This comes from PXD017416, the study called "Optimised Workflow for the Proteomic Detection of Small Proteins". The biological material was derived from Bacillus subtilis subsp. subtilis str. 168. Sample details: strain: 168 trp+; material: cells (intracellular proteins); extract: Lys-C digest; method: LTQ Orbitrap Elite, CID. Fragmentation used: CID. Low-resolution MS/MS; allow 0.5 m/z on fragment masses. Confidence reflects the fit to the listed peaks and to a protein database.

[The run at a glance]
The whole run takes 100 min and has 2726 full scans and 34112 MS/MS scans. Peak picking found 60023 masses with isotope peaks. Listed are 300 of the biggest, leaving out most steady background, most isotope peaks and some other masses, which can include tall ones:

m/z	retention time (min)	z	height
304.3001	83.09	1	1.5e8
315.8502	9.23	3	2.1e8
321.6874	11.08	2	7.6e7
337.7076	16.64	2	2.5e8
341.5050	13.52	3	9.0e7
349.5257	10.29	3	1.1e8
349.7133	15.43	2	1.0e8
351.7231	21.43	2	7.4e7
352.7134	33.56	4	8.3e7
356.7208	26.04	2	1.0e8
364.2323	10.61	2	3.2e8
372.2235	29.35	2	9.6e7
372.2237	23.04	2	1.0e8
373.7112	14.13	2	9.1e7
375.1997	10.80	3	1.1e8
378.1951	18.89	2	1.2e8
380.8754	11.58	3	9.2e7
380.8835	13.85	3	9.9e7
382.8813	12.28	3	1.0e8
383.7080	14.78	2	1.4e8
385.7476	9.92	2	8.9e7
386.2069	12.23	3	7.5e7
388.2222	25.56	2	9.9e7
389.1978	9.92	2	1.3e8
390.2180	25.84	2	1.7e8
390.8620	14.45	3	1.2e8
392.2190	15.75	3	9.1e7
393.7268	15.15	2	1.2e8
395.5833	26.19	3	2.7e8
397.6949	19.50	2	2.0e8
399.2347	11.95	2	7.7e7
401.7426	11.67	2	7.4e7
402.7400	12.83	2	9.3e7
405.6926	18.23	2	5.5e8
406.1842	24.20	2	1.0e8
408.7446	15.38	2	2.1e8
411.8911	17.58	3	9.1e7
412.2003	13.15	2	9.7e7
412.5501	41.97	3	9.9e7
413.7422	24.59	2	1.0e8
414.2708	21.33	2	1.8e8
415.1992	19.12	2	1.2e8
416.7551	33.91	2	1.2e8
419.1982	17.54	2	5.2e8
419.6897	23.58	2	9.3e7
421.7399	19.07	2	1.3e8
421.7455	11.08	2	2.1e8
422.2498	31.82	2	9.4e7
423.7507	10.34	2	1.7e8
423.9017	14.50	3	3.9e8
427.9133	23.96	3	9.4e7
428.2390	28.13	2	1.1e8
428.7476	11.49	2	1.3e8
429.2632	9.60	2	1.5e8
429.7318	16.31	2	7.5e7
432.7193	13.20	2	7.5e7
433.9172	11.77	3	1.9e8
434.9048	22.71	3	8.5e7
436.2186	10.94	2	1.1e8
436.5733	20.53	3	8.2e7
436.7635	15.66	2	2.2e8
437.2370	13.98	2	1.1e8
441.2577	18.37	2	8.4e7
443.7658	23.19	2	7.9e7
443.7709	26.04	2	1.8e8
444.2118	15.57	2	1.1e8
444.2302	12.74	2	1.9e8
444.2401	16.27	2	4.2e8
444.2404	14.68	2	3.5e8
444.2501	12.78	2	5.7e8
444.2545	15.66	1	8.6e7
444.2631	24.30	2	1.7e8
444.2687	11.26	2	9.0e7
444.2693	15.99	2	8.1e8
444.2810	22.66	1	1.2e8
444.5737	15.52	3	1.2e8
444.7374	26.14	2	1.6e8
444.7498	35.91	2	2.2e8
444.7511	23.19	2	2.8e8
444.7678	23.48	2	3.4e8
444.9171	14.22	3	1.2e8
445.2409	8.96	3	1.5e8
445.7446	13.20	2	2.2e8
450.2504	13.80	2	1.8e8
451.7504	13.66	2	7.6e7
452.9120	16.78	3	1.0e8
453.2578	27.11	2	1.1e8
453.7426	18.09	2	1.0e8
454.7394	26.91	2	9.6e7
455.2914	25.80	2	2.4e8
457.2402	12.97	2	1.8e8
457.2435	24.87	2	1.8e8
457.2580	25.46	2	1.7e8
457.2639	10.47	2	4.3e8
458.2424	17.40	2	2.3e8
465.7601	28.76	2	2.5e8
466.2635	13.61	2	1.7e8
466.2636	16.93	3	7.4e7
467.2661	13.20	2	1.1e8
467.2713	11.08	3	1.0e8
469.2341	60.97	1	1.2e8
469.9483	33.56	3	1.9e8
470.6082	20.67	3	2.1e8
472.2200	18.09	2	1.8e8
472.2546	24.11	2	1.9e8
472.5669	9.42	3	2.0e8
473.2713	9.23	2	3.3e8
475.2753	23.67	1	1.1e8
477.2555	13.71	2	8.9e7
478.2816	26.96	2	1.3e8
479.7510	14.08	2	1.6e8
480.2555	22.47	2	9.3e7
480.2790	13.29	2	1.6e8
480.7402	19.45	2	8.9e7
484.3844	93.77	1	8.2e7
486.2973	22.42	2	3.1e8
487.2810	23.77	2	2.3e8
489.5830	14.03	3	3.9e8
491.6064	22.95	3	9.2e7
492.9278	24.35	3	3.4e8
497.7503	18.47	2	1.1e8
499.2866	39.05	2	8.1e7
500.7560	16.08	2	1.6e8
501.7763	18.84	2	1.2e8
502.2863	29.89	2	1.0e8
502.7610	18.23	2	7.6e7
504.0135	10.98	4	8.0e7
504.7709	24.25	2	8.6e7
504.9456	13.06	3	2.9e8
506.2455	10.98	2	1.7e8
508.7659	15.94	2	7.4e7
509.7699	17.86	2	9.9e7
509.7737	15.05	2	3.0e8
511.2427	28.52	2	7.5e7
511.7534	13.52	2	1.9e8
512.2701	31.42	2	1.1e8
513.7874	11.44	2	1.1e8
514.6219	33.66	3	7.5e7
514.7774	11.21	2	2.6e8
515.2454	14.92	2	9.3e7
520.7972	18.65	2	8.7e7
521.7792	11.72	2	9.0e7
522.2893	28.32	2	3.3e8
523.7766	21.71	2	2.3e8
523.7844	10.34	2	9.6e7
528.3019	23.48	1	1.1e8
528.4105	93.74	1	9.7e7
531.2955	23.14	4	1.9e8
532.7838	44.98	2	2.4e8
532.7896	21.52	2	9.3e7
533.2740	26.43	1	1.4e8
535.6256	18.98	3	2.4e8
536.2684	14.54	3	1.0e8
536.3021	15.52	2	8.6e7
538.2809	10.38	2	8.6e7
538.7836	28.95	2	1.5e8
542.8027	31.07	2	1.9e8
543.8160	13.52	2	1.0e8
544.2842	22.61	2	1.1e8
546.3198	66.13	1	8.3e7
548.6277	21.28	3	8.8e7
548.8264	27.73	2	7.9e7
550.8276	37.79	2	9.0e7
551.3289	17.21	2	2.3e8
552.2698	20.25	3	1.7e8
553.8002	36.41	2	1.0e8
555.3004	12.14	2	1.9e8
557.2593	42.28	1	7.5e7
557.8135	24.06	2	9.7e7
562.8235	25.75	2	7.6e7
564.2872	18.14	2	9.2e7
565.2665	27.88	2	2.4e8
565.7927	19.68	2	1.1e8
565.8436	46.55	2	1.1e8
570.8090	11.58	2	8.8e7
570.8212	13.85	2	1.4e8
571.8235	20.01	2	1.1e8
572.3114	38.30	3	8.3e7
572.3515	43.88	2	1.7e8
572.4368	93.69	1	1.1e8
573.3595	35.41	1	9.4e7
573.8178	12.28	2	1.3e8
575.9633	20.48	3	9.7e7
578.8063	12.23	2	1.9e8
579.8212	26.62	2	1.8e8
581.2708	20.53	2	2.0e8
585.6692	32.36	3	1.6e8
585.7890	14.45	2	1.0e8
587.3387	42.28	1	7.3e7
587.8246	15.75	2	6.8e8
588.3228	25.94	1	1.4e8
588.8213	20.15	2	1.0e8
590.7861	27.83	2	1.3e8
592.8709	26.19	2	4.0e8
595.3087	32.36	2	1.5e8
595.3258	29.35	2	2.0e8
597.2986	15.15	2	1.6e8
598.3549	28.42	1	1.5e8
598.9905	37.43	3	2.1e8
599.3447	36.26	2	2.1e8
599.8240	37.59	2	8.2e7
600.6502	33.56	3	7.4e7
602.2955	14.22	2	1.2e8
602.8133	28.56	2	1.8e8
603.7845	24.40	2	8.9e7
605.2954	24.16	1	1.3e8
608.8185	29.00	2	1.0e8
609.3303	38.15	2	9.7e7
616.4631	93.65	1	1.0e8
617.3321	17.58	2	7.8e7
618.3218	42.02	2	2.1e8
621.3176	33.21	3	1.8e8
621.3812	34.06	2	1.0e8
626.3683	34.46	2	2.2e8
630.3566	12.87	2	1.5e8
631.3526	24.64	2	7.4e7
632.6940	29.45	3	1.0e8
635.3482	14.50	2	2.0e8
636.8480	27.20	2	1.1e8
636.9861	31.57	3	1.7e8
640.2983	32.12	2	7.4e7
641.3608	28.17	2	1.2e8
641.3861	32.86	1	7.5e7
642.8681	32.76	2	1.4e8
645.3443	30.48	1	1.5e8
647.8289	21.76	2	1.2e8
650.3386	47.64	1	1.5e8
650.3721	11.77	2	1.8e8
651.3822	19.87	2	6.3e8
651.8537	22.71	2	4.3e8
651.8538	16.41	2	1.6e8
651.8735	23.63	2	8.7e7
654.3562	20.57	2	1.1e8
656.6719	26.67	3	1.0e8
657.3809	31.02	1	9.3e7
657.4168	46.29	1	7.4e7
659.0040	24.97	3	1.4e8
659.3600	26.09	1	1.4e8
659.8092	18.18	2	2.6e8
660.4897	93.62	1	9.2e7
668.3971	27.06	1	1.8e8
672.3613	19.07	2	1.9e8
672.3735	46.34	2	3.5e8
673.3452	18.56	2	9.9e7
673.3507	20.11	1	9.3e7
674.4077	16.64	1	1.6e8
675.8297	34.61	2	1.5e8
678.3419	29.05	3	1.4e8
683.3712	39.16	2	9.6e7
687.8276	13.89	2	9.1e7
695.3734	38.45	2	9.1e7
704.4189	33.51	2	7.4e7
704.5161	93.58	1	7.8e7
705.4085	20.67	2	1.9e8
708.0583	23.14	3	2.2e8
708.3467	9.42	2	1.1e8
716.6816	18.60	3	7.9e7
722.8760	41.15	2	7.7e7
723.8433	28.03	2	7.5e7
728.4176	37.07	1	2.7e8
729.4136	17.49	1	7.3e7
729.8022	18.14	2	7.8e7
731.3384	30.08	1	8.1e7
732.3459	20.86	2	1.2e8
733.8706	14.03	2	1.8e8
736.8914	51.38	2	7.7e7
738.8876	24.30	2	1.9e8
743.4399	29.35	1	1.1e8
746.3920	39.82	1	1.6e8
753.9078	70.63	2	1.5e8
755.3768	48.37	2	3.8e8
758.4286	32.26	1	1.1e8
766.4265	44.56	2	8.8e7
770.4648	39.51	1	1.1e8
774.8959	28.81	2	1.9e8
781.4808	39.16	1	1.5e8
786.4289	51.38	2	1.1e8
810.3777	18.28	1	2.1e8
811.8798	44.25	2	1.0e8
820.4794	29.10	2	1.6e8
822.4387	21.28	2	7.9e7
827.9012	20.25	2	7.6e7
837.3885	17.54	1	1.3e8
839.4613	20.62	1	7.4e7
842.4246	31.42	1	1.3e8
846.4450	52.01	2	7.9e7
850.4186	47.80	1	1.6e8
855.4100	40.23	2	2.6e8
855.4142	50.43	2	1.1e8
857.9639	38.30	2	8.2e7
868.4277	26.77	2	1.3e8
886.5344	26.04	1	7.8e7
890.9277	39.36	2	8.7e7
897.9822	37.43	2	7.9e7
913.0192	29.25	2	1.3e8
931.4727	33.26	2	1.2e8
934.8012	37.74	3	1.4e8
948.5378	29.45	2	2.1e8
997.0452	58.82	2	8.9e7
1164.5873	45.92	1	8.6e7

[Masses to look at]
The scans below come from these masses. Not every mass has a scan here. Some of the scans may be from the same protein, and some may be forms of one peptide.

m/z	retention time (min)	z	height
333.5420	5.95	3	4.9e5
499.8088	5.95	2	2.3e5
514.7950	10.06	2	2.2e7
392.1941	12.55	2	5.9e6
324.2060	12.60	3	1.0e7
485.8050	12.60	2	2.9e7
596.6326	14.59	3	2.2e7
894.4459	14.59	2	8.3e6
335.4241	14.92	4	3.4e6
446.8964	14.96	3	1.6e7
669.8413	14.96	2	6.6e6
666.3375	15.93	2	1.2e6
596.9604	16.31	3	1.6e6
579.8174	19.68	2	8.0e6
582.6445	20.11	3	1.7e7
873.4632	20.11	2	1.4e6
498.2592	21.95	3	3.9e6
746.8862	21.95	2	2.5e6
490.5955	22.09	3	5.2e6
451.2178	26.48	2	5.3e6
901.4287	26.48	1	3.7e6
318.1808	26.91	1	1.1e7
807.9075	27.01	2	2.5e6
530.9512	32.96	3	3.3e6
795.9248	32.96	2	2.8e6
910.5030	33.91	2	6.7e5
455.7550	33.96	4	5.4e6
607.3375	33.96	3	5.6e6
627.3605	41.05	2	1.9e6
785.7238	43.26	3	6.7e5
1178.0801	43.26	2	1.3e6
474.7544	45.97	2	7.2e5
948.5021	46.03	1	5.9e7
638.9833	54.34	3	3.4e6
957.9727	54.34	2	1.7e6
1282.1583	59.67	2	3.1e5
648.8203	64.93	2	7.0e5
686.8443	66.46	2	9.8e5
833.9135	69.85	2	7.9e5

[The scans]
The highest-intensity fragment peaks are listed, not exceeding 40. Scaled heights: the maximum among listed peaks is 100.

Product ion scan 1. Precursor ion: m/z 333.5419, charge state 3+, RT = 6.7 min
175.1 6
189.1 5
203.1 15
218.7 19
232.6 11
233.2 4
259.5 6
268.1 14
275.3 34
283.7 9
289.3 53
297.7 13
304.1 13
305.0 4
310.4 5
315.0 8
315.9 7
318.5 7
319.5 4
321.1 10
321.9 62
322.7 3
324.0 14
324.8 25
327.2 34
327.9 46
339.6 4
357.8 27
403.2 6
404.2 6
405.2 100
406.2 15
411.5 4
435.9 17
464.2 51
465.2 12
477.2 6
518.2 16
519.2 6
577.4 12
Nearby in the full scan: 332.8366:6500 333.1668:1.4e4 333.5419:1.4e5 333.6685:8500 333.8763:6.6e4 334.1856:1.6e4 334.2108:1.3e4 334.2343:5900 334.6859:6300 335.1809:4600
Candidates:
#1 KRPVITER - 99%
Protein: Large ribosomal subunit protein uL23 (rplW, P42924)
Labelled peaks: 175.1 y1 | 203.1 y3++ | 268.1 b2-NH3 | 297.7 b5++ | 304.1 y2 | 327.9 prec-H2O+++ | 357.8 y6++ | 405.2 y3 | 406.2 y3 isotope | 435.9 y7++ | 518.2 y4 | 519.2 y4 isotope

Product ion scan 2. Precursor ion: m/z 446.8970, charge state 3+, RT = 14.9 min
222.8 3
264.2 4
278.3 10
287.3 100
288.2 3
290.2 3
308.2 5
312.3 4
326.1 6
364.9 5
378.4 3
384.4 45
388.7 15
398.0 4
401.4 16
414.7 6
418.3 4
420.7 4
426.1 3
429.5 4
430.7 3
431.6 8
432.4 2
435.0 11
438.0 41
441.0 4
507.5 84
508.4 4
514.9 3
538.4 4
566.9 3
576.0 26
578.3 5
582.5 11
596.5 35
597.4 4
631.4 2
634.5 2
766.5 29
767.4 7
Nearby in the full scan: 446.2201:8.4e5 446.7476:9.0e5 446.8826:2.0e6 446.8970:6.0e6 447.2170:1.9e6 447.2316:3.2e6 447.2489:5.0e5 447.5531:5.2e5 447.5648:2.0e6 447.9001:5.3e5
Candidates:
#1 STHPDLDERIR - 99%
Protein: Protease HtpX homolog (htpX, O31657)
Labelled peaks: 287.3 y4++ | 308.2 b3-H2O | 401.4 y6++ | 507.5 y8++ | 538.4 b5 | 576.0 y9++ | 582.5 b10++ | 766.5 b7 | 767.4 b7 isotope

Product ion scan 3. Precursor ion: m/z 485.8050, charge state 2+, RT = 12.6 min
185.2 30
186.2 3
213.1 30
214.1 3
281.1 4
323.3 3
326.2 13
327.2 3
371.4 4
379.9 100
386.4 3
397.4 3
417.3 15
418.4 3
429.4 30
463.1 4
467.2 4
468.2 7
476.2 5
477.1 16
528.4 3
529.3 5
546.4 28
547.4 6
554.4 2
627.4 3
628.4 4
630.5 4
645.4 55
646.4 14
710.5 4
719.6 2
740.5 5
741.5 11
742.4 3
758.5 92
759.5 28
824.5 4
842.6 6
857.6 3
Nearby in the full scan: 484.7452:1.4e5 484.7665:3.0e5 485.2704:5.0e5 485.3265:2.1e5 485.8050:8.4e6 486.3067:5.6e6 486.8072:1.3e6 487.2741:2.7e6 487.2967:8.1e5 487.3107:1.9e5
Candidates:
#1 IVIVERNK - 99%
Protein: Sulfur carrier protein ThiS (thiS, O31617)
Labelled peaks: 185.2 a2 | 213.1 b2 | 323.3 y5++ | 326.2 b3 | 379.9 y6++ | 397.4 a4 | 417.3 y3 | 418.4 y3 isotope | 429.4 y7++ | 477.1 prec-H2O++ | 528.4 y4-H2O | 529.3 y4-NH3 | 546.4 y4 | 547.4 y4 isotope | 554.4 b5 | 627.4 y5-H2O | 628.4 y5-NH3 | 645.4 y5 | 646.4 y5 isotope | 710.5 b6 | 740.5 y6-H2O | 741.5 y6-NH3 | 742.4 y6-NH3 isotope | 758.5 y6 | 759.5 y6 isotope | 824.5 b7 | 857.6 y7

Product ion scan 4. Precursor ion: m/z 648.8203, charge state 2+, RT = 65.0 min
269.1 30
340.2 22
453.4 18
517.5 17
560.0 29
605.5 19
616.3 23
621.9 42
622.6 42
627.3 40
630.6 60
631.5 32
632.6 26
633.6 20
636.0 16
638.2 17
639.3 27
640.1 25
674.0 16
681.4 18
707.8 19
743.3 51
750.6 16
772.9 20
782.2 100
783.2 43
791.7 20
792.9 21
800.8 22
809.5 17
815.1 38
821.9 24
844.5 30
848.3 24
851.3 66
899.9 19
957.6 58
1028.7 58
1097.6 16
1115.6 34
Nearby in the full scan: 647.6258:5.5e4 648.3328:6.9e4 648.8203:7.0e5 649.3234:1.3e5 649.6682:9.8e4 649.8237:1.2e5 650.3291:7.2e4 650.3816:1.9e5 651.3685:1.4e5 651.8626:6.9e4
Candidates:
#1 DTGTIQDLLASY - 99%
Protein: Sulfur carrier protein ThiS (thiS, O31617)
Labelled peaks: 269.1 y2 | 340.2 y3 | 453.4 y4 | 616.3 b6 | 681.4 y6 | 809.5 y7 | 844.5 b8 | 957.6 b9 | 1028.7 b10 | 1097.6 b11-H2O | 1115.6 b11

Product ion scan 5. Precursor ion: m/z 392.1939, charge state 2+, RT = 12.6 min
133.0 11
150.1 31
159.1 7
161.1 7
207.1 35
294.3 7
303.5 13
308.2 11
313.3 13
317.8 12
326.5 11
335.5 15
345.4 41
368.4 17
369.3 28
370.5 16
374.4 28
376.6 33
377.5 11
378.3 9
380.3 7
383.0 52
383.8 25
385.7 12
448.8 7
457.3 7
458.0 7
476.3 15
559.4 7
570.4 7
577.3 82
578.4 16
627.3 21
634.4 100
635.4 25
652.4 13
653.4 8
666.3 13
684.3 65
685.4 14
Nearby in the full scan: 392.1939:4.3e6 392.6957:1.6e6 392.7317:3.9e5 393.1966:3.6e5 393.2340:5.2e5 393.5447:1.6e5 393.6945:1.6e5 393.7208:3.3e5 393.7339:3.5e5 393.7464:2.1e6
Candidates:
#1 VGRYTGM - 99%
Protein: Large ribosomal subunit protein uL23 (rplW, P42924)
Labelled peaks: 133.0 y1-NH3 | 150.1 y1 | 207.1 y2 | 308.2 y3 | 313.3 b3 | 317.8 b6++ | 383.0 prec-H2O++ | 476.3 b4 | 559.4 b5-H2O | 577.3 b5 | 578.4 b5 isotope | 627.3 y5 | 634.4 b6 | 635.4 b6 isotope | 666.3 y6-H2O | 684.3 y6 | 685.4 y6 isotope

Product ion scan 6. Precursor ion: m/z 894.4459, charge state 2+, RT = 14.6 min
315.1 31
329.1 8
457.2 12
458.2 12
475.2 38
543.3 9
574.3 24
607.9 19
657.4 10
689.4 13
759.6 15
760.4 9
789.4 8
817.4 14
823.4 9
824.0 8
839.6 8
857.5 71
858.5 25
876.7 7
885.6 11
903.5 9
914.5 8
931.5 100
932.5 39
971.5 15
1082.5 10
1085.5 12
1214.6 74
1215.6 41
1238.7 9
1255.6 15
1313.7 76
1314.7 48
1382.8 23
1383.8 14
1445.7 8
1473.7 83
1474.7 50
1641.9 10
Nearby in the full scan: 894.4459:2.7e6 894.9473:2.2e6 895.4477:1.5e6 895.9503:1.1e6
Candidates:
#1 AAQYVRQNPGEVC[Carbamidomethyl]PAK - 99%
Protein: Alkyl hydroperoxide reductase C (ahpC, P80239)
Labelled peaks: 315.1 y3 | 457.2 y4-H2O | 458.2 y4-NH3 | 475.2 y4 | 543.3 b10++ | 574.3 y5 | 607.9 b11++ | 657.4 b12++ | 689.4 b6 | 759.6 y13++ | 789.4 a7 | 817.4 b7 | 823.4 y14++ | 857.5 y8 | 858.5 y8 isotope | 885.6 prec-H2O++ | 903.5 a8 | 914.5 b8-NH3 | 931.5 b8 | 932.5 b8 isotope | 971.5 y9 | 1082.5 y10-NH3 | 1085.5 b10 | 1214.6 b11 | 1215.6 b11 isotope | 1255.6 y11 | 1313.7 b12 | 1314.7 b12 isotope | 1445.7 a13 | 1473.7 b13 | 1474.7 b13 isotope | 1641.9 b15

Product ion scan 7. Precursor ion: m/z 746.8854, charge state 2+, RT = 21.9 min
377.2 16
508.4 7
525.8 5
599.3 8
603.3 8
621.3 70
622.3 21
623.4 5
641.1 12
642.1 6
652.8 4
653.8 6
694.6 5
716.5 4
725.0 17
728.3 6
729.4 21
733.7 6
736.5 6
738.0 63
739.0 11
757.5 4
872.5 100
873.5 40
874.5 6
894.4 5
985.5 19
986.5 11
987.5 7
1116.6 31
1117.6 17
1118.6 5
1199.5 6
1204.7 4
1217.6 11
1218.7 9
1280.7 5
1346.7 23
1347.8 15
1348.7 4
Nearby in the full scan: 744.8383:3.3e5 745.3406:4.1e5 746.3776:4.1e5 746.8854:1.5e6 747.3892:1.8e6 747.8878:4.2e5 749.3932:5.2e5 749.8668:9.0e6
Candidates:
#1 VITERSADLMTEK - 99%
Protein: Large ribosomal subunit protein uL23 (rplW, P42924)
Labelled peaks: 377.2 y3 | 508.4 y4 | 525.8 y9++ | 599.3 b5 | 603.3 y5-H2O | 621.3 y5 | 622.3 y5 isotope | 641.1 y11++ | 729.4 a7 | 738.0 prec-H2O++ | 757.5 b7 | 872.5 b8 | 873.5 b8 isotope | 894.4 y8 | 985.5 b9 | 986.5 b9 isotope | 1116.6 b10 | 1117.6 b10 isotope | 1199.5 b11-H2O | 1217.6 b11 | 1218.7 b11 isotope | 1280.7 y11 | 1346.7 b12 | 1347.8 b12 isotope

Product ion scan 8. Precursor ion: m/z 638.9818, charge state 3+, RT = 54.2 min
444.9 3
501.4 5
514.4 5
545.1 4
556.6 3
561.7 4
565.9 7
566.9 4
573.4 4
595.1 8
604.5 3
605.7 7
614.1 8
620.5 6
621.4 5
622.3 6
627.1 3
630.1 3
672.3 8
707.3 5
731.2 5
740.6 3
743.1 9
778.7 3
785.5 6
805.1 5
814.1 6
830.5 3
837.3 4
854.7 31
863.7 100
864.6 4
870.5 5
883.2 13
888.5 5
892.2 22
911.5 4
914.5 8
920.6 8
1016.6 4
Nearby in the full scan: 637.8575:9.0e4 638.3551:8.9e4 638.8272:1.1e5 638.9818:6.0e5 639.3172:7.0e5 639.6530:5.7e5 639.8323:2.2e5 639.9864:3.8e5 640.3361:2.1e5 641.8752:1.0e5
Candidates:
#1 ELC[Carbamidomethyl]DRDVIEIVHFVGGG - 99%
Protein: Sulfur carrier protein ThiS (thiS, O31617)
Labelled peaks: 514.4 y10++ | 565.9 b9++ | 573.4 y6 | 595.1 b15+++ | 622.3 b10++ | 672.3 y7 or b11++ | 740.6 b12++ | 785.5 y8 | 814.1 b13++ | 854.7 b14-H2O++ | 863.7 b14++ | 870.5 b7-H2O | 883.2 b15-H2O++ | 888.5 b7 | 892.2 b15++ | 914.5 y9 | 920.6 b16++

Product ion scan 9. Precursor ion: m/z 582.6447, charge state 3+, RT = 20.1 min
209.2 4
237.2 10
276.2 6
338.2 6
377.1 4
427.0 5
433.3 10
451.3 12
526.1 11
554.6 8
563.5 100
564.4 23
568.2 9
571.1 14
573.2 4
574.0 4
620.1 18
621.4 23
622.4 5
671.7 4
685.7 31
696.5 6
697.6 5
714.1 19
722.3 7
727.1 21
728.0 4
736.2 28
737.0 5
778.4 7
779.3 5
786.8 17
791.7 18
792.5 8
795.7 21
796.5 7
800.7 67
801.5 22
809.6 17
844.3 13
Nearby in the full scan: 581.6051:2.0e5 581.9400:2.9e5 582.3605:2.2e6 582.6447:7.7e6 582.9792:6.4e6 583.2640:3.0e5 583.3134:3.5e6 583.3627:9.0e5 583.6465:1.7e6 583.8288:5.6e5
Relative to scan 7, this peptide measures about 253.16 Da heavier. Recurring here: that scan's y3, y5 and y9++.
Candidates:
#1 RPVITERSADLMTEK - 99%
Protein: Large ribosomal subunit protein uL23 (rplW, P42924)
Labelled peaks: 237.2 b2-NH3 | 276.2 y2 | 377.1 y3 | 427.0 b7++ | 526.1 y9++ | 563.5 b10++ | 620.1 b11++ | 621.4 y5 | 622.4 y5 isotope | 685.7 b12++ | 696.5 b6 | 727.1 b13-H2O++ | 736.2 y6 or b13++ | 795.7 y14++ | 800.7 b14++

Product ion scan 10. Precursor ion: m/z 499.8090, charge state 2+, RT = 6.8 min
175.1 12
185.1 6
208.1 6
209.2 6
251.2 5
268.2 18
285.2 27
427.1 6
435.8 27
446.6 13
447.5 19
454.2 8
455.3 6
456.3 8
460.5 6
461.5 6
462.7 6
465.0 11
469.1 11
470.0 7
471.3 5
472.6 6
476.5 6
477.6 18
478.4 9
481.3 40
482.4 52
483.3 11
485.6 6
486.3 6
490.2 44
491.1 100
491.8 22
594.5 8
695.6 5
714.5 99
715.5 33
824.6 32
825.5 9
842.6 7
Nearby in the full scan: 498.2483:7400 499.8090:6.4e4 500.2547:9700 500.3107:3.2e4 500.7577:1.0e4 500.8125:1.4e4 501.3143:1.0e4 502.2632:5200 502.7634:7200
Candidates:
#1 KRPVITER - 99%
Protein: Large ribosomal subunit protein uL23 (rplW, P42924)
Labelled peaks: 175.1 y1 | 268.2 b2-NH3 | 285.2 b2 | 435.8 y7++ | 481.3 b4 | 491.1 prec-H2O++ | 594.5 b5 | 695.6 b6 | 714.5 y6 | 715.5 y6 isotope | 824.6 b7 | 825.5 b7 isotope

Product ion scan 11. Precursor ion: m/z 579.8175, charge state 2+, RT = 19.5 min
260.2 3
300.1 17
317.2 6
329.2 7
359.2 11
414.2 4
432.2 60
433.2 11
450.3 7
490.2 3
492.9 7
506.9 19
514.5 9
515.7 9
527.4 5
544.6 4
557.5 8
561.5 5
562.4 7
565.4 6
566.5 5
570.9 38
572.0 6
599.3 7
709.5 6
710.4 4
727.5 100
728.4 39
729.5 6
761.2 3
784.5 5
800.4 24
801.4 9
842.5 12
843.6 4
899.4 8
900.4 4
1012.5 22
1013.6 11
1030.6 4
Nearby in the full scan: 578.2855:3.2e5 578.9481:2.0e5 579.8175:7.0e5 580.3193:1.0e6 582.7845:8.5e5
Candidates:
#1 M[Carbamidomethyl]KDPRDVLK - 40%
#2 MK[Carbamidomethyl]DPRDVLK - 35%
#3 anything else - 25%
These differ only in where the modification sits.
Protein: Large ribosomal subunit protein uL23 (rplW, P42924), if the peptide is right
Labelled peaks under the best match: 260.2 y2 | 300.1 b2-NH3 | 317.2 b2 | 359.2 y3 | 414.2 b3-H2O | 432.2 b3 | 433.2 b3 isotope | 506.9 b8++ | 570.9 prec-H2O++ | 709.5 y6-H2O | 727.5 y6 | 728.4 y6 isotope | 800.4 b6 | 801.4 b6 isotope | 842.5 y7 | 843.6 y7 isotope | 899.4 b7 | 900.4 b7 isotope | 1012.5 b8 | 1013.6 b8 isotope

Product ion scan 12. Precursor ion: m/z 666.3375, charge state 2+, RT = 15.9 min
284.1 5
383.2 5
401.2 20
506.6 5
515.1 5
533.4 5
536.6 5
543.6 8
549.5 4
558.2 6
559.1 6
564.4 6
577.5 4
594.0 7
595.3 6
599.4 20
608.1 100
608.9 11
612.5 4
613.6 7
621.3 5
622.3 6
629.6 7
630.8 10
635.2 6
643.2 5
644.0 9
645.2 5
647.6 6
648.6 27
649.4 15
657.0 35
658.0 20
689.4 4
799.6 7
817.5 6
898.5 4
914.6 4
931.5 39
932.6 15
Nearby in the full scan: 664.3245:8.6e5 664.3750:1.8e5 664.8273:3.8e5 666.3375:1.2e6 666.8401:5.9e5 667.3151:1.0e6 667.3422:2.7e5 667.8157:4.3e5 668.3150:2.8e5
Against scan 6, this peptide measures about 456.22 Da lighter. The peaks in common include scan 6's b6, b7, b8, b10++ and b11++. Shifted by that mass: scan 6's y8 to 401.2 (y4 here).
Candidates:
#1 AAQYVRQNPGEV - 99%
Protein: Alkyl hydroperoxide reductase C (ahpC, P80239)
Labelled peaks: 383.2 y4-H2O | 401.2 y4 | 533.4 b5 | 543.6 b10++ | 608.1 b11++ | 630.8 y11++ | 657.0 prec-H2O++ | 689.4 b6 | 817.5 b7 | 898.5 y8 | 914.6 b8-NH3 | 931.5 b8 | 932.6 b8 isotope

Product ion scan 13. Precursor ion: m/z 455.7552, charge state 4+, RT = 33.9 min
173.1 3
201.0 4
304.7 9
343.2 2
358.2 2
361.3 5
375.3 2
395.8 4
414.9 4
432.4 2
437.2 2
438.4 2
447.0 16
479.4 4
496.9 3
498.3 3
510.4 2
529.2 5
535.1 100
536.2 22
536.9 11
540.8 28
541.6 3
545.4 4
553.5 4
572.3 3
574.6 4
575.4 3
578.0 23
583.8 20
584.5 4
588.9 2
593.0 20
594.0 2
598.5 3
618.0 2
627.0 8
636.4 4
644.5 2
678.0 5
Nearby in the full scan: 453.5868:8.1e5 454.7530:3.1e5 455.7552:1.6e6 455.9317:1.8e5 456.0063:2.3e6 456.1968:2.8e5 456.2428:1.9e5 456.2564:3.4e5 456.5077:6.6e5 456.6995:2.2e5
Candidates:
#1 AEQHGIINELAVLERK - 99%
Protein: Uncharacterized protein YfhH (yfhH, O31576)
Labelled peaks: 173.1 a2 | 201.0 b2 | 479.4 y8++ | 496.9 b9++ | 535.1 y14-H2O+++ or y14-NH3+++ | 540.8 y14+++ | 545.4 y4 | 553.5 b10++ | 578.0 y15-H2O+++ | 583.8 y15+++ or y10-H2O++ | 588.9 b11++ | 593.0 y10++ | 636.4 b6 | 644.5 y5 | 678.0 y12++

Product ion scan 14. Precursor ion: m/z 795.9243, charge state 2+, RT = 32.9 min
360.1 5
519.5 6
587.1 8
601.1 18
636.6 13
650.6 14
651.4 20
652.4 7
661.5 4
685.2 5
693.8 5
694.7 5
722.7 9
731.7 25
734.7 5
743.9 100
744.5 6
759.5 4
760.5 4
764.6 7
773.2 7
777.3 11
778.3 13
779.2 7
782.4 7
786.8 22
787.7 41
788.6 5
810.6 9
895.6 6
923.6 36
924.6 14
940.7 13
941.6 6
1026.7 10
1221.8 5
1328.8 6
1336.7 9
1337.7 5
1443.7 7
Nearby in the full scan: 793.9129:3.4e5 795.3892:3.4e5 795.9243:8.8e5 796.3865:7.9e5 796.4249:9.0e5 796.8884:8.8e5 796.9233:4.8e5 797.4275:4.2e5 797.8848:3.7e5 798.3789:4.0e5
Candidates:
#1 RARQMALLPYVSGE - 99%
Protein: Small ribosomal subunit protein bS18 (rpsR, P21475)
Labelled peaks: 519.5 b9++ | 601.1 b10++ | 650.6 b11++ | 651.4 y6 | 652.4 y6 isotope | 722.7 b13++ | 764.6 y7 | 786.8 prec-H2O++ | 810.6 b7-NH3 | 923.6 b8-NH3 | 924.6 b8-NH3 isotope | 940.7 b8 | 941.6 b8 isotope | 1443.7 b13

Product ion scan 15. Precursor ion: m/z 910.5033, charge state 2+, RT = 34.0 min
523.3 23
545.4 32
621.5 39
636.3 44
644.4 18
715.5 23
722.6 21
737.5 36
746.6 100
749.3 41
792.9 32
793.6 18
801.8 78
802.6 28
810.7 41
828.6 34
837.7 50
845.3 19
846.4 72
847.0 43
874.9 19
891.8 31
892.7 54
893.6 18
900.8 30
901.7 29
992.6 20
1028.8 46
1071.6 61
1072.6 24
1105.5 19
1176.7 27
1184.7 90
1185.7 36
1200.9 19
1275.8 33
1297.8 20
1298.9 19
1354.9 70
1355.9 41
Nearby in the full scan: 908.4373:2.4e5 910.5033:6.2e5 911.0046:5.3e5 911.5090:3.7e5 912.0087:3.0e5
Same neutral mass as scan 13, in a different charge state and at about the same time. Recurring here: scan 13's b6, y4 and y5.
Candidates:
#1 AEQHGIINELAVLERK - 99%
Protein: Uncharacterized protein YfhH (yfhH, O31576)
Labelled peaks: 523.3 b5 | 545.4 y4 | 636.3 b6 | 644.4 y5 | 715.5 y6 | 746.6 y13++ | 749.3 b7 | 810.7 y14++ | 828.6 y7 | 837.7 b15++ | 874.9 y15++ | 992.6 b9 | 1071.6 y9 | 1072.6 y9 isotope | 1105.5 b10 | 1176.7 b11 | 1184.7 y10 | 1185.7 y10 isotope | 1275.8 b12 | 1297.8 y11 | 1298.9 y11 isotope | 1354.9 y12 | 1355.9 y12 isotope

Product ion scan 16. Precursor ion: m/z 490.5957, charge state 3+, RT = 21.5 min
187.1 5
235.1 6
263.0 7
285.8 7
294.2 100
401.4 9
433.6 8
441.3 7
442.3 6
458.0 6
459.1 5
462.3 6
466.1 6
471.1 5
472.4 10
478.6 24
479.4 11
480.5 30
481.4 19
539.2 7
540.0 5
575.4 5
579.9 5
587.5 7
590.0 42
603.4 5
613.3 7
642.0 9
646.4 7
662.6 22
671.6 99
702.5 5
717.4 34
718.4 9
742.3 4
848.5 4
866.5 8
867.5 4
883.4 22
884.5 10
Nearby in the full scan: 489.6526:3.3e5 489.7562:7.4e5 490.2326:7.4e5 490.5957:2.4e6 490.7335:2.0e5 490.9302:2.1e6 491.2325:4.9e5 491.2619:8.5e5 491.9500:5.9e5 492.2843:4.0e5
Candidates:
#1 KYTFEVDVRANK - 99%
Protein: Large ribosomal subunit protein uL23 (rplW, P42924)
Labelled peaks: 294.2 y5++ | 401.4 y7++ | 466.1 y8++ | 539.2 y9++ | 587.5 y5 | 590.0 y10++ | 662.6 b11++ or y11-H2O++ | 671.6 y11++ | 702.5 y6 | 883.4 b7 | 884.5 b7 isotope

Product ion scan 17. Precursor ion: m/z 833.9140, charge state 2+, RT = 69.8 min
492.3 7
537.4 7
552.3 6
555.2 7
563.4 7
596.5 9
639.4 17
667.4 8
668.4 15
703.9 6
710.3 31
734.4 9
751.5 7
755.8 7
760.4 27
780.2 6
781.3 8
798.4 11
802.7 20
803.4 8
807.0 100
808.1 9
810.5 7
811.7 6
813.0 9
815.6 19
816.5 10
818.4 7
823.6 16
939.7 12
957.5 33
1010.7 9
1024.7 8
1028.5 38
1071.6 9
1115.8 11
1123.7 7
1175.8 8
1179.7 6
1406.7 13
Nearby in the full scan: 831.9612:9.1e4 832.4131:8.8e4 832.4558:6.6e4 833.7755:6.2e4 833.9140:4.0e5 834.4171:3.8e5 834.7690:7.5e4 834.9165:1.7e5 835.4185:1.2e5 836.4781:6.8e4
Against scan 4, this peptide measures about 370.19 Da heavier. The peaks in common include scan 4's b9, b10 and b11. Shifted by that mass: that scan's y2 to 639.4 (y5 here), y3 to 710.3 (y6 here), y4 to 823.6 (y7 here), y7 to 1179.7 (y10 here).
Candidates:
#1 DTGTIQDLLASYQLE - 90%
Protein: Sulfur carrier protein ThiS (thiS, O31617)
Labelled peaks: 552.3 y4 | 639.4 y5 | 710.3 y6 | 823.6 y7 | 939.7 b9-H2O | 957.5 b9 | 1010.7 b10-H2O | 1028.5 b10 | 1115.8 b11 | 1179.7 y10 | 1406.7 b13

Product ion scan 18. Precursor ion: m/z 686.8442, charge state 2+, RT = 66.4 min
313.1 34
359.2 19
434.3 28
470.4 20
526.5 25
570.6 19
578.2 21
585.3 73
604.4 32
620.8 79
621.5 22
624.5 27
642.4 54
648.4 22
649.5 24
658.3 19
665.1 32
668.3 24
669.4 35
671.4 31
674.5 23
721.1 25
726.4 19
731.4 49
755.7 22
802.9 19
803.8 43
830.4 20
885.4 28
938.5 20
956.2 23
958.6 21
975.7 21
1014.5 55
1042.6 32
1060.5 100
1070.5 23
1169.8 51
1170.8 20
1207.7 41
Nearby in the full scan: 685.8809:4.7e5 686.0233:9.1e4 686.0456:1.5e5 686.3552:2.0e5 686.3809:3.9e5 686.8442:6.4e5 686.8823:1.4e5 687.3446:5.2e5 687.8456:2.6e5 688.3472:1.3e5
Candidates:
#1 SIASPSVGDFVFF - 99%
Protein: Probable peptidoglycan endopeptidase LytE (lytE, P54421)
Labelled peaks: 313.1 y2 | 359.2 b4 | 642.4 b7 | 674.5 y5 | 731.4 y6 | 830.4 y7 | 1014.5 y9 | 1042.6 b11-H2O | 1060.5 b11 | 1207.7 b12

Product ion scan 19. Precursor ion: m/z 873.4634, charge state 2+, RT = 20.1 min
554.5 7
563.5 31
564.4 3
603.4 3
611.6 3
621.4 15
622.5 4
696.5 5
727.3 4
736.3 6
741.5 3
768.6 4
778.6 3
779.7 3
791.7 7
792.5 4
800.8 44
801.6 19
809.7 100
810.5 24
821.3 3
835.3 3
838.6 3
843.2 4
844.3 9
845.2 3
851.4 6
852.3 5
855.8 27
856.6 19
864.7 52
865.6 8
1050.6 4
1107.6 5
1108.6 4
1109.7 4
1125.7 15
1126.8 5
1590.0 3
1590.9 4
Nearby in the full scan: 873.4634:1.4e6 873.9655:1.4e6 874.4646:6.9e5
The same neutral mass as scan 9, at another charge and at about the same time. Recurring here: scan 9's b6, b10++, b14++ and y5.
Candidates:
#1 RPVITERSADLMTEK - 90%
Protein: Large ribosomal subunit protein uL23 (rplW, P42924)
Labelled peaks: 563.5 b10++ | 603.4 y5-H2O | 621.4 y5 | 622.5 y5 isotope | 696.5 b6 | 800.8 b14++ | 864.7 prec-H2O++ | 1050.6 y9 | 1107.6 b10-H2O | 1125.7 b10 | 1126.8 b10 isotope | 1590.0 y14

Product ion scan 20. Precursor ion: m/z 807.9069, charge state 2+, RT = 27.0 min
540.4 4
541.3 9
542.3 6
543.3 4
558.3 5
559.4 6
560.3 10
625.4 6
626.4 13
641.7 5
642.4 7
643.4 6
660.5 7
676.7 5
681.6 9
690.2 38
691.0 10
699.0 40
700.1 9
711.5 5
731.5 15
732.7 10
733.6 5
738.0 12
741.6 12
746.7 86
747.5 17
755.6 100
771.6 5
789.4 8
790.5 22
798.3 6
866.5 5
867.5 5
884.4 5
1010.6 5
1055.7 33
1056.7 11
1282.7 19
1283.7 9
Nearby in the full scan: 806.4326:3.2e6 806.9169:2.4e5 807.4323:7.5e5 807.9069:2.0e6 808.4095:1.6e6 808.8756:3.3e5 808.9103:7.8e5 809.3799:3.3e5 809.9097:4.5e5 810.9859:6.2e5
Candidates:
#1 SEQNTPQVREINIS - 90%
Protein: DNA gyrase subunit A (gyrA, P05653)
Labelled peaks: 558.3 y5-NH3 | 560.3 b5 | 699.0 b12++ | 731.5 y6 | 755.6 b13++ or y13-H2O++ | 866.5 b8-H2O | 867.5 b8-NH3 | 884.4 b8 | 1055.7 y9 | 1056.7 y9 isotope | 1282.7 b11 | 1283.7 b11 isotope

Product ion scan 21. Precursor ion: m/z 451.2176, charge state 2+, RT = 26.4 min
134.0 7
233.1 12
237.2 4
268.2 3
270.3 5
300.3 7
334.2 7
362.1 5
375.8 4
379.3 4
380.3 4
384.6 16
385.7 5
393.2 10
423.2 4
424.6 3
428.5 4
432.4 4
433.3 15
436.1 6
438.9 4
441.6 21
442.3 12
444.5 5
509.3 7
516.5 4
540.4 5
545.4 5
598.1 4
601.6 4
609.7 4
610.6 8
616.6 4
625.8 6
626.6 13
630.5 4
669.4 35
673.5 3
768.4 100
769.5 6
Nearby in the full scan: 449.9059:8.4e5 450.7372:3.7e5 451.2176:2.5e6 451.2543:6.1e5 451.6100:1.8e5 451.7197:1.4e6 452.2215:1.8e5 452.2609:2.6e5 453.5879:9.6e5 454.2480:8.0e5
Candidates:
#1 KYTFEVD - 99%
Protein: Large ribosomal subunit protein uL23 (rplW, P42924)
Labelled peaks: 134.0 y1 | 233.1 y2 | 362.1 y3 | 384.6 b6++ | 393.2 b3 | 442.3 prec-H2O++ | 509.3 y4 | 540.4 b4 | 669.4 b5 | 768.4 b6 | 769.5 b6 isotope

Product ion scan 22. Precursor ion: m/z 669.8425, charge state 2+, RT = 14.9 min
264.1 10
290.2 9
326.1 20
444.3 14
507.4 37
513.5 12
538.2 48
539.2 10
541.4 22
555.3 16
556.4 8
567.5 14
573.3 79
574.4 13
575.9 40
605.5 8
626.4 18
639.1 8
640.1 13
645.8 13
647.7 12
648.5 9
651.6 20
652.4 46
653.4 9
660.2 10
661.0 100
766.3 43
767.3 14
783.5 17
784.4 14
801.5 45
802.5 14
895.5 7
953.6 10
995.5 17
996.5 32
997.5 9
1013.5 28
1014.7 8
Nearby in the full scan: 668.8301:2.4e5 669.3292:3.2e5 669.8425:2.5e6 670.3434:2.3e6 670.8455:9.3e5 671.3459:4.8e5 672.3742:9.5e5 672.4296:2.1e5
Same neutral mass as scan 2, at another charge and at about the same time. Recurring here: that scan's b5, b7, y8++ and y9++.
Candidates:
#1 STHPDLDERIR - 99%
Protein: Protease HtpX homolog (htpX, O31657)
Labelled peaks: 326.1 b3 | 444.3 y3 | 507.4 y8++ | 538.2 b5 | 539.2 b5 isotope | 555.3 y4-H2O | 573.3 y4 | 574.4 y4 isotope | 575.9 y9++ | 626.4 y10++ | 661.0 prec-H2O++ | 766.3 b7 | 767.3 b7 isotope | 783.5 y6-H2O | 801.5 y6 | 802.5 y6 isotope | 895.5 b8 | 995.5 y8-H2O | 996.5 y8-NH3 | 997.5 y8-NH3 isotope | 1013.5 y8 | 1014.7 y8 isotope

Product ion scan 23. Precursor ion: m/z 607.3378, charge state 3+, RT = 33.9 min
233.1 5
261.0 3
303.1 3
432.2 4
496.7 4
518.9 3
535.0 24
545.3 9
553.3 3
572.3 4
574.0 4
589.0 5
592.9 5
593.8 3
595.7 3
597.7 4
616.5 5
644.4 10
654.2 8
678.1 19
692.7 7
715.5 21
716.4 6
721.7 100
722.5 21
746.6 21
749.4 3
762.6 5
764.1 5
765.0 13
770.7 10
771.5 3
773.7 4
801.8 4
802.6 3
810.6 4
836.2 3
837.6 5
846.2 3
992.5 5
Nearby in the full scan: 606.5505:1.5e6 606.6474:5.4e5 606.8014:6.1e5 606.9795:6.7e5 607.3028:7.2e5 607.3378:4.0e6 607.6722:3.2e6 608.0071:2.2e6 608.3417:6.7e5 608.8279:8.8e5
Same neutral mass as scan 13, at another charge and at about the same time. Recurring here: scan 13's b9++, b10++, b11++, y4, y5, y10++ and y12++.
Candidates:
#1 AEQHGIINELAVLERK - 99%
Protein: Uncharacterized protein YfhH (yfhH, O31576)
Labelled peaks: 303.1 y2 | 496.7 b9++ | 545.3 y4 | 553.3 b10++ | 589.0 b11++ | 592.9 y10++ | 644.4 y5 | 678.1 y12++ | 715.5 y6 | 716.4 y6 isotope | 746.6 y13++ | 749.4 b7 | 837.6 b15++ | 992.5 b9

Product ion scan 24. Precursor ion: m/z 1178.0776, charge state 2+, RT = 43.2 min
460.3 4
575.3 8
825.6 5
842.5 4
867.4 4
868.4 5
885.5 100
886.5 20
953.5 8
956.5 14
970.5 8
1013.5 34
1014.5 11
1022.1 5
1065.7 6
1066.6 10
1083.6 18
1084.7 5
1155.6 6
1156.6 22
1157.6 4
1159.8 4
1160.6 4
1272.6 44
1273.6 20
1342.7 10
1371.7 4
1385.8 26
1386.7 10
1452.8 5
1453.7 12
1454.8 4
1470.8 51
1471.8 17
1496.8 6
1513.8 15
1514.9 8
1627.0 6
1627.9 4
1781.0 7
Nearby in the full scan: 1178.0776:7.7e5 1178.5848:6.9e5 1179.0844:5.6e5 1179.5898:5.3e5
Candidates:
#1 VNVGEETLQIVC[Carbamidomethyl]GAPNVDQGQK - 90%
Protein: Putative tRNA-binding protein YtpR (ytpR, O34943)
Labelled peaks: 460.3 y4 | 575.3 y5 | 825.6 b8-NH3 | 842.5 b8 | 867.4 y8-H2O | 868.4 y8-NH3 | 885.5 y8 | 886.5 y8 isotope | 953.5 b9-NH3 | 956.5 y9 | 970.5 b9 | 1013.5 y10 | 1014.5 y10 isotope | 1022.1 y19++ | 1065.7 b10-H2O | 1066.6 b10-NH3 | 1083.6 b10 | 1084.7 b10 isotope | 1155.6 y11-H2O | 1156.6 y11-NH3 | 1157.6 y11-NH3 isotope | 1272.6 y12 | 1273.6 y12 isotope | 1342.7 b12 | 1371.7 a13 | 1385.8 y13 | 1386.7 y13 isotope | 1452.8 b14-H2O | 1453.7 b14-NH3 | 1454.8 b14-NH3 isotope | 1470.8 b14 | 1471.8 b14 isotope | 1496.8 y14-NH3 | 1513.8 y14 | 1514.9 y14 isotope | 1627.0 y15 | 1627.9 y15 isotope | 1781.0 b17

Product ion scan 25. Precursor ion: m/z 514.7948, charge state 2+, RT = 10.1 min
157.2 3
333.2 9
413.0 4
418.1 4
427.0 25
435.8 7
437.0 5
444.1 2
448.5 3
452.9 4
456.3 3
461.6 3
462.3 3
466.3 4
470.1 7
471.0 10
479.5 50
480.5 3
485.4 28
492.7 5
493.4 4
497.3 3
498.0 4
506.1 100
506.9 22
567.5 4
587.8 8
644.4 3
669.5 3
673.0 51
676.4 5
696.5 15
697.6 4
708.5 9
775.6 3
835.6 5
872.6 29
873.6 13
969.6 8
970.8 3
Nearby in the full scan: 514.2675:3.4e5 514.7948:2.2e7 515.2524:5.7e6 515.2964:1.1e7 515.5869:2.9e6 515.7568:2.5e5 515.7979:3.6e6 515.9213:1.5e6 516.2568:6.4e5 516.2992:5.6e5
Compared with scan 19, this peptide measures about 717.34 Da lighter. Shared peaks include scan 19's b6. Moved by the same mass: scan 19's y9 to 333.2 (y3 here), y14 to 872.6 (y8 here).
Candidates:
#1 RPVITERSA - 99%
Protein: Large ribosomal subunit protein uL23 (rplW, P42924)
Labelled peaks: 333.2 y3 | 427.0 b7++ | 448.5 b4-H2O | 462.3 y4 | 466.3 b4 | 506.1 prec-H2O++ | 567.5 b5 | 676.4 y6 | 696.5 b6 | 697.6 b6 isotope | 775.6 y7 | 835.6 b7-NH3 | 872.6 y8 | 873.6 y8 isotope

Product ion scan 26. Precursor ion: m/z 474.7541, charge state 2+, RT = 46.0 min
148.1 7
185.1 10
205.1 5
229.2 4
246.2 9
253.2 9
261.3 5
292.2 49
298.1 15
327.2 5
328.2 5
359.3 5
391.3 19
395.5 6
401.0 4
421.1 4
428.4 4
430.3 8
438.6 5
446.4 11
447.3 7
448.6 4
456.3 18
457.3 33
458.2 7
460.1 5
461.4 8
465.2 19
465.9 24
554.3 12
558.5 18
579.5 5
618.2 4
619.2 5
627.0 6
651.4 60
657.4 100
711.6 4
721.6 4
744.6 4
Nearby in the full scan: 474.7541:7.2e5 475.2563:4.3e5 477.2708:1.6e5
Candidates:
#1 ALLPYVSGE - 99%
Protein: Small ribosomal subunit protein bS18 (rpsR, P21475)
Labelled peaks: 148.1 y1 | 185.1 b2 | 205.1 y2 | 292.2 y3 | 298.1 b3 | 391.3 y4 | 395.5 b4 | 465.9 prec-H2O++ | 554.3 y5 | 558.5 b5 | 651.4 y6 | 657.4 b6 | 744.6 b7

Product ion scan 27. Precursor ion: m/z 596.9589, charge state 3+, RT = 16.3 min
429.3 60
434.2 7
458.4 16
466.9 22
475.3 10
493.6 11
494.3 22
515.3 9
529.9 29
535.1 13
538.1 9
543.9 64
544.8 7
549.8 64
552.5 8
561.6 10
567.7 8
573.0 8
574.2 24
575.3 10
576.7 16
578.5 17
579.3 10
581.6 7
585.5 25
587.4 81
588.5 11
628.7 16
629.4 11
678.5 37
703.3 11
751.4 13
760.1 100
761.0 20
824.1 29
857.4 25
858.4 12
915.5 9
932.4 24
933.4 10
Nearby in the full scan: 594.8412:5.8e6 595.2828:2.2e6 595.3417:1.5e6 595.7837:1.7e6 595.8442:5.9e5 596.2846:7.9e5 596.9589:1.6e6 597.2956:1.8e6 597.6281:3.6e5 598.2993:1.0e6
Compared with scan 6, the neutral mass is about 0.98 Da heavier. Recurring here: that scan's y4, y5, y8 and y13++.
Candidates:
#1 AAQYVRQ[Deamidated]NPGEVC[Carbamidomethyl]PAK - 50%
#2 AAQYVRQN[Deamidated]PGEVC[Carbamidomethyl]PAK - 45%
These differ only in where the modification sits.
Protein: Alkyl hydroperoxide reductase C (ahpC, P80239)
Labelled peaks under the best match: 429.3 y8++ | 434.2 b4 | 466.9 b8++ | 475.3 y4 | 515.3 b9++ or b5-H2O | 543.9 b10++ | 549.8 y14+++ | 574.2 y5 | 575.3 y5 isotope | 628.7 y11++ | 678.5 y12++ | 703.3 y6 | 760.1 y13++ | 824.1 y14++ | 857.4 y8 | 858.4 y8 isotope | 932.4 b8 | 933.4 b8 isotope

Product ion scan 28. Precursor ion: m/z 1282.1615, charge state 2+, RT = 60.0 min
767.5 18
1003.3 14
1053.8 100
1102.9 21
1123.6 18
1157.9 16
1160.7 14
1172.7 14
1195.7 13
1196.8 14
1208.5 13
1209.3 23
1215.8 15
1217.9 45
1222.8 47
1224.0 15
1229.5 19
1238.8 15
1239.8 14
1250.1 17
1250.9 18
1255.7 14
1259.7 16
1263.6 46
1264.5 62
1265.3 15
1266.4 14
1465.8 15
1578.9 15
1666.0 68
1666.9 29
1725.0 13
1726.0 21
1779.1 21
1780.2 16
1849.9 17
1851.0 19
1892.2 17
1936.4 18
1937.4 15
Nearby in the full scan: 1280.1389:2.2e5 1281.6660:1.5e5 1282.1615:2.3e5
Candidates:
#1 EGVGDTLLISLQDVTREQLGYEK - 99%
Protein: Putative tRNA-binding protein YtpR (ytpR, O34943)
Labelled peaks: 767.5 b8-H2O | 1003.3 y17++ | 1053.8 y18++ | 1123.6 y9 | 1217.9 y22++ | 1222.8 y10 | 1224.0 y10 isotope | 1465.8 y12 | 1578.9 y13 | 1666.0 y14 | 1666.9 y14 isotope | 1779.1 y15 | 1780.2 y15 isotope | 1892.2 y16

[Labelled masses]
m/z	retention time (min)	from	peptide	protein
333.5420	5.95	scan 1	KRPVITER	rplW
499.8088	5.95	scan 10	KRPVITER	rplW
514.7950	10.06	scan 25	RPVITERSA	rplW
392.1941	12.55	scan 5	VGRYTGM	rplW
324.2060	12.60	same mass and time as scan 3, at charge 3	IVIVERNK	thiS
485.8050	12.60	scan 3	IVIVERNK	thiS
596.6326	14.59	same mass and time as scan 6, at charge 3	AAQYVRQNPGEVC[Carbamidomethyl]PAK	ahpC
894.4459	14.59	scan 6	AAQYVRQNPGEVC[Carbamidomethyl]PAK	ahpC
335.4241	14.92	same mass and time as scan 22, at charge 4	STHPDLDERIR	htpX
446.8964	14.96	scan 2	STHPDLDERIR	htpX
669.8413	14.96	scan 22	STHPDLDERIR	htpX
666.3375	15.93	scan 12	AAQYVRQNPGEV	ahpC
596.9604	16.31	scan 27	AAQYVRQ[Deamidated]NPGEVC[Carbamidomethyl]PAK (site uncertain)	ahpC
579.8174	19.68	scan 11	M[Carbamidomethyl]KDPRDVLK (only a guess)	rplW, if the peptide is right
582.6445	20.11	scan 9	RPVITERSADLMTEK	rplW
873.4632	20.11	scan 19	RPVITERSADLMTEK	rplW
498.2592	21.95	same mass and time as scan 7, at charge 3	VITERSADLMTEK	rplW
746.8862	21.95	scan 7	VITERSADLMTEK	rplW
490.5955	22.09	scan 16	KYTFEVDVRANK	rplW
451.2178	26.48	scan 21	KYTFEVD	rplW
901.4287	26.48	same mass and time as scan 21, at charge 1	KYTFEVD	rplW
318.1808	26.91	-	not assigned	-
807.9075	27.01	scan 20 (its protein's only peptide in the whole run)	SEQNTPQVREINIS	gyrA (rests on one peptide)
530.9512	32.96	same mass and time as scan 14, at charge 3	RARQMALLPYVSGE	rpsR
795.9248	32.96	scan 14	RARQMALLPYVSGE	rpsR
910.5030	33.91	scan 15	AEQHGIINELAVLERK	yfhH
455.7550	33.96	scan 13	AEQHGIINELAVLERK	yfhH
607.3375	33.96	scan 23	AEQHGIINELAVLERK	yfhH
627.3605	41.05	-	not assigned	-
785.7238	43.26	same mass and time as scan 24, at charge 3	VNVGEETLQIVC[Carbamidomethyl]GAPNVDQGQK	ytpR
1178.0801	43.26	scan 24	VNVGEETLQIVC[Carbamidomethyl]GAPNVDQGQK	ytpR
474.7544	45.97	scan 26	ALLPYVSGE	rpsR
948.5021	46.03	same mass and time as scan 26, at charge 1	ALLPYVSGE	rpsR
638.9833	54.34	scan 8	ELC[Carbamidomethyl]DRDVIEIVHFVGGG	thiS
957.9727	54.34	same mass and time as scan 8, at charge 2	ELC[Carbamidomethyl]DRDVIEIVHFVGGG	thiS
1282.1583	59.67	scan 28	EGVGDTLLISLQDVTREQLGYEK	ytpR
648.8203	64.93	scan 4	DTGTIQDLLASY	thiS
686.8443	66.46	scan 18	SIASPSVGDFVFF	lytE
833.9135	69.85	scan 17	DTGTIQDLLASYQLE	thiS

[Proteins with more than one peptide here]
- Scans 1, 5, 7, 9, 10, 16, 19, 21 and 25: 7 peptides of Large ribosomal subunit protein uL23 (rplW, P42924). These scans cover residues 9-36 and 66-72 of its 95 residues. Scan 11 may belong here too.
- Scans 3, 4, 8 and 17: 4 peptides of Sulfur carrier protein ThiS (thiS, O31617). These scans cover residues 14-28, 31-38 and 50-66 of its 66 residues.
- Scans 6, 12 and 27: 2 peptides of Alkyl hydroperoxide reductase C (ahpC, P80239). These scans cover residues 154-169 of its 187 residues.
- Scans 14 and 26: 2 peptides of Small ribosomal subunit protein bS18 (rpsR, P21475). These scans cover residues 66-79 of its 79 residues.
- Scans 24 and 28: 2 peptides of Putative tRNA-binding protein YtpR (ytpR, O34943). These scans cover residues 8-30 and 118-139 of its 201 residues.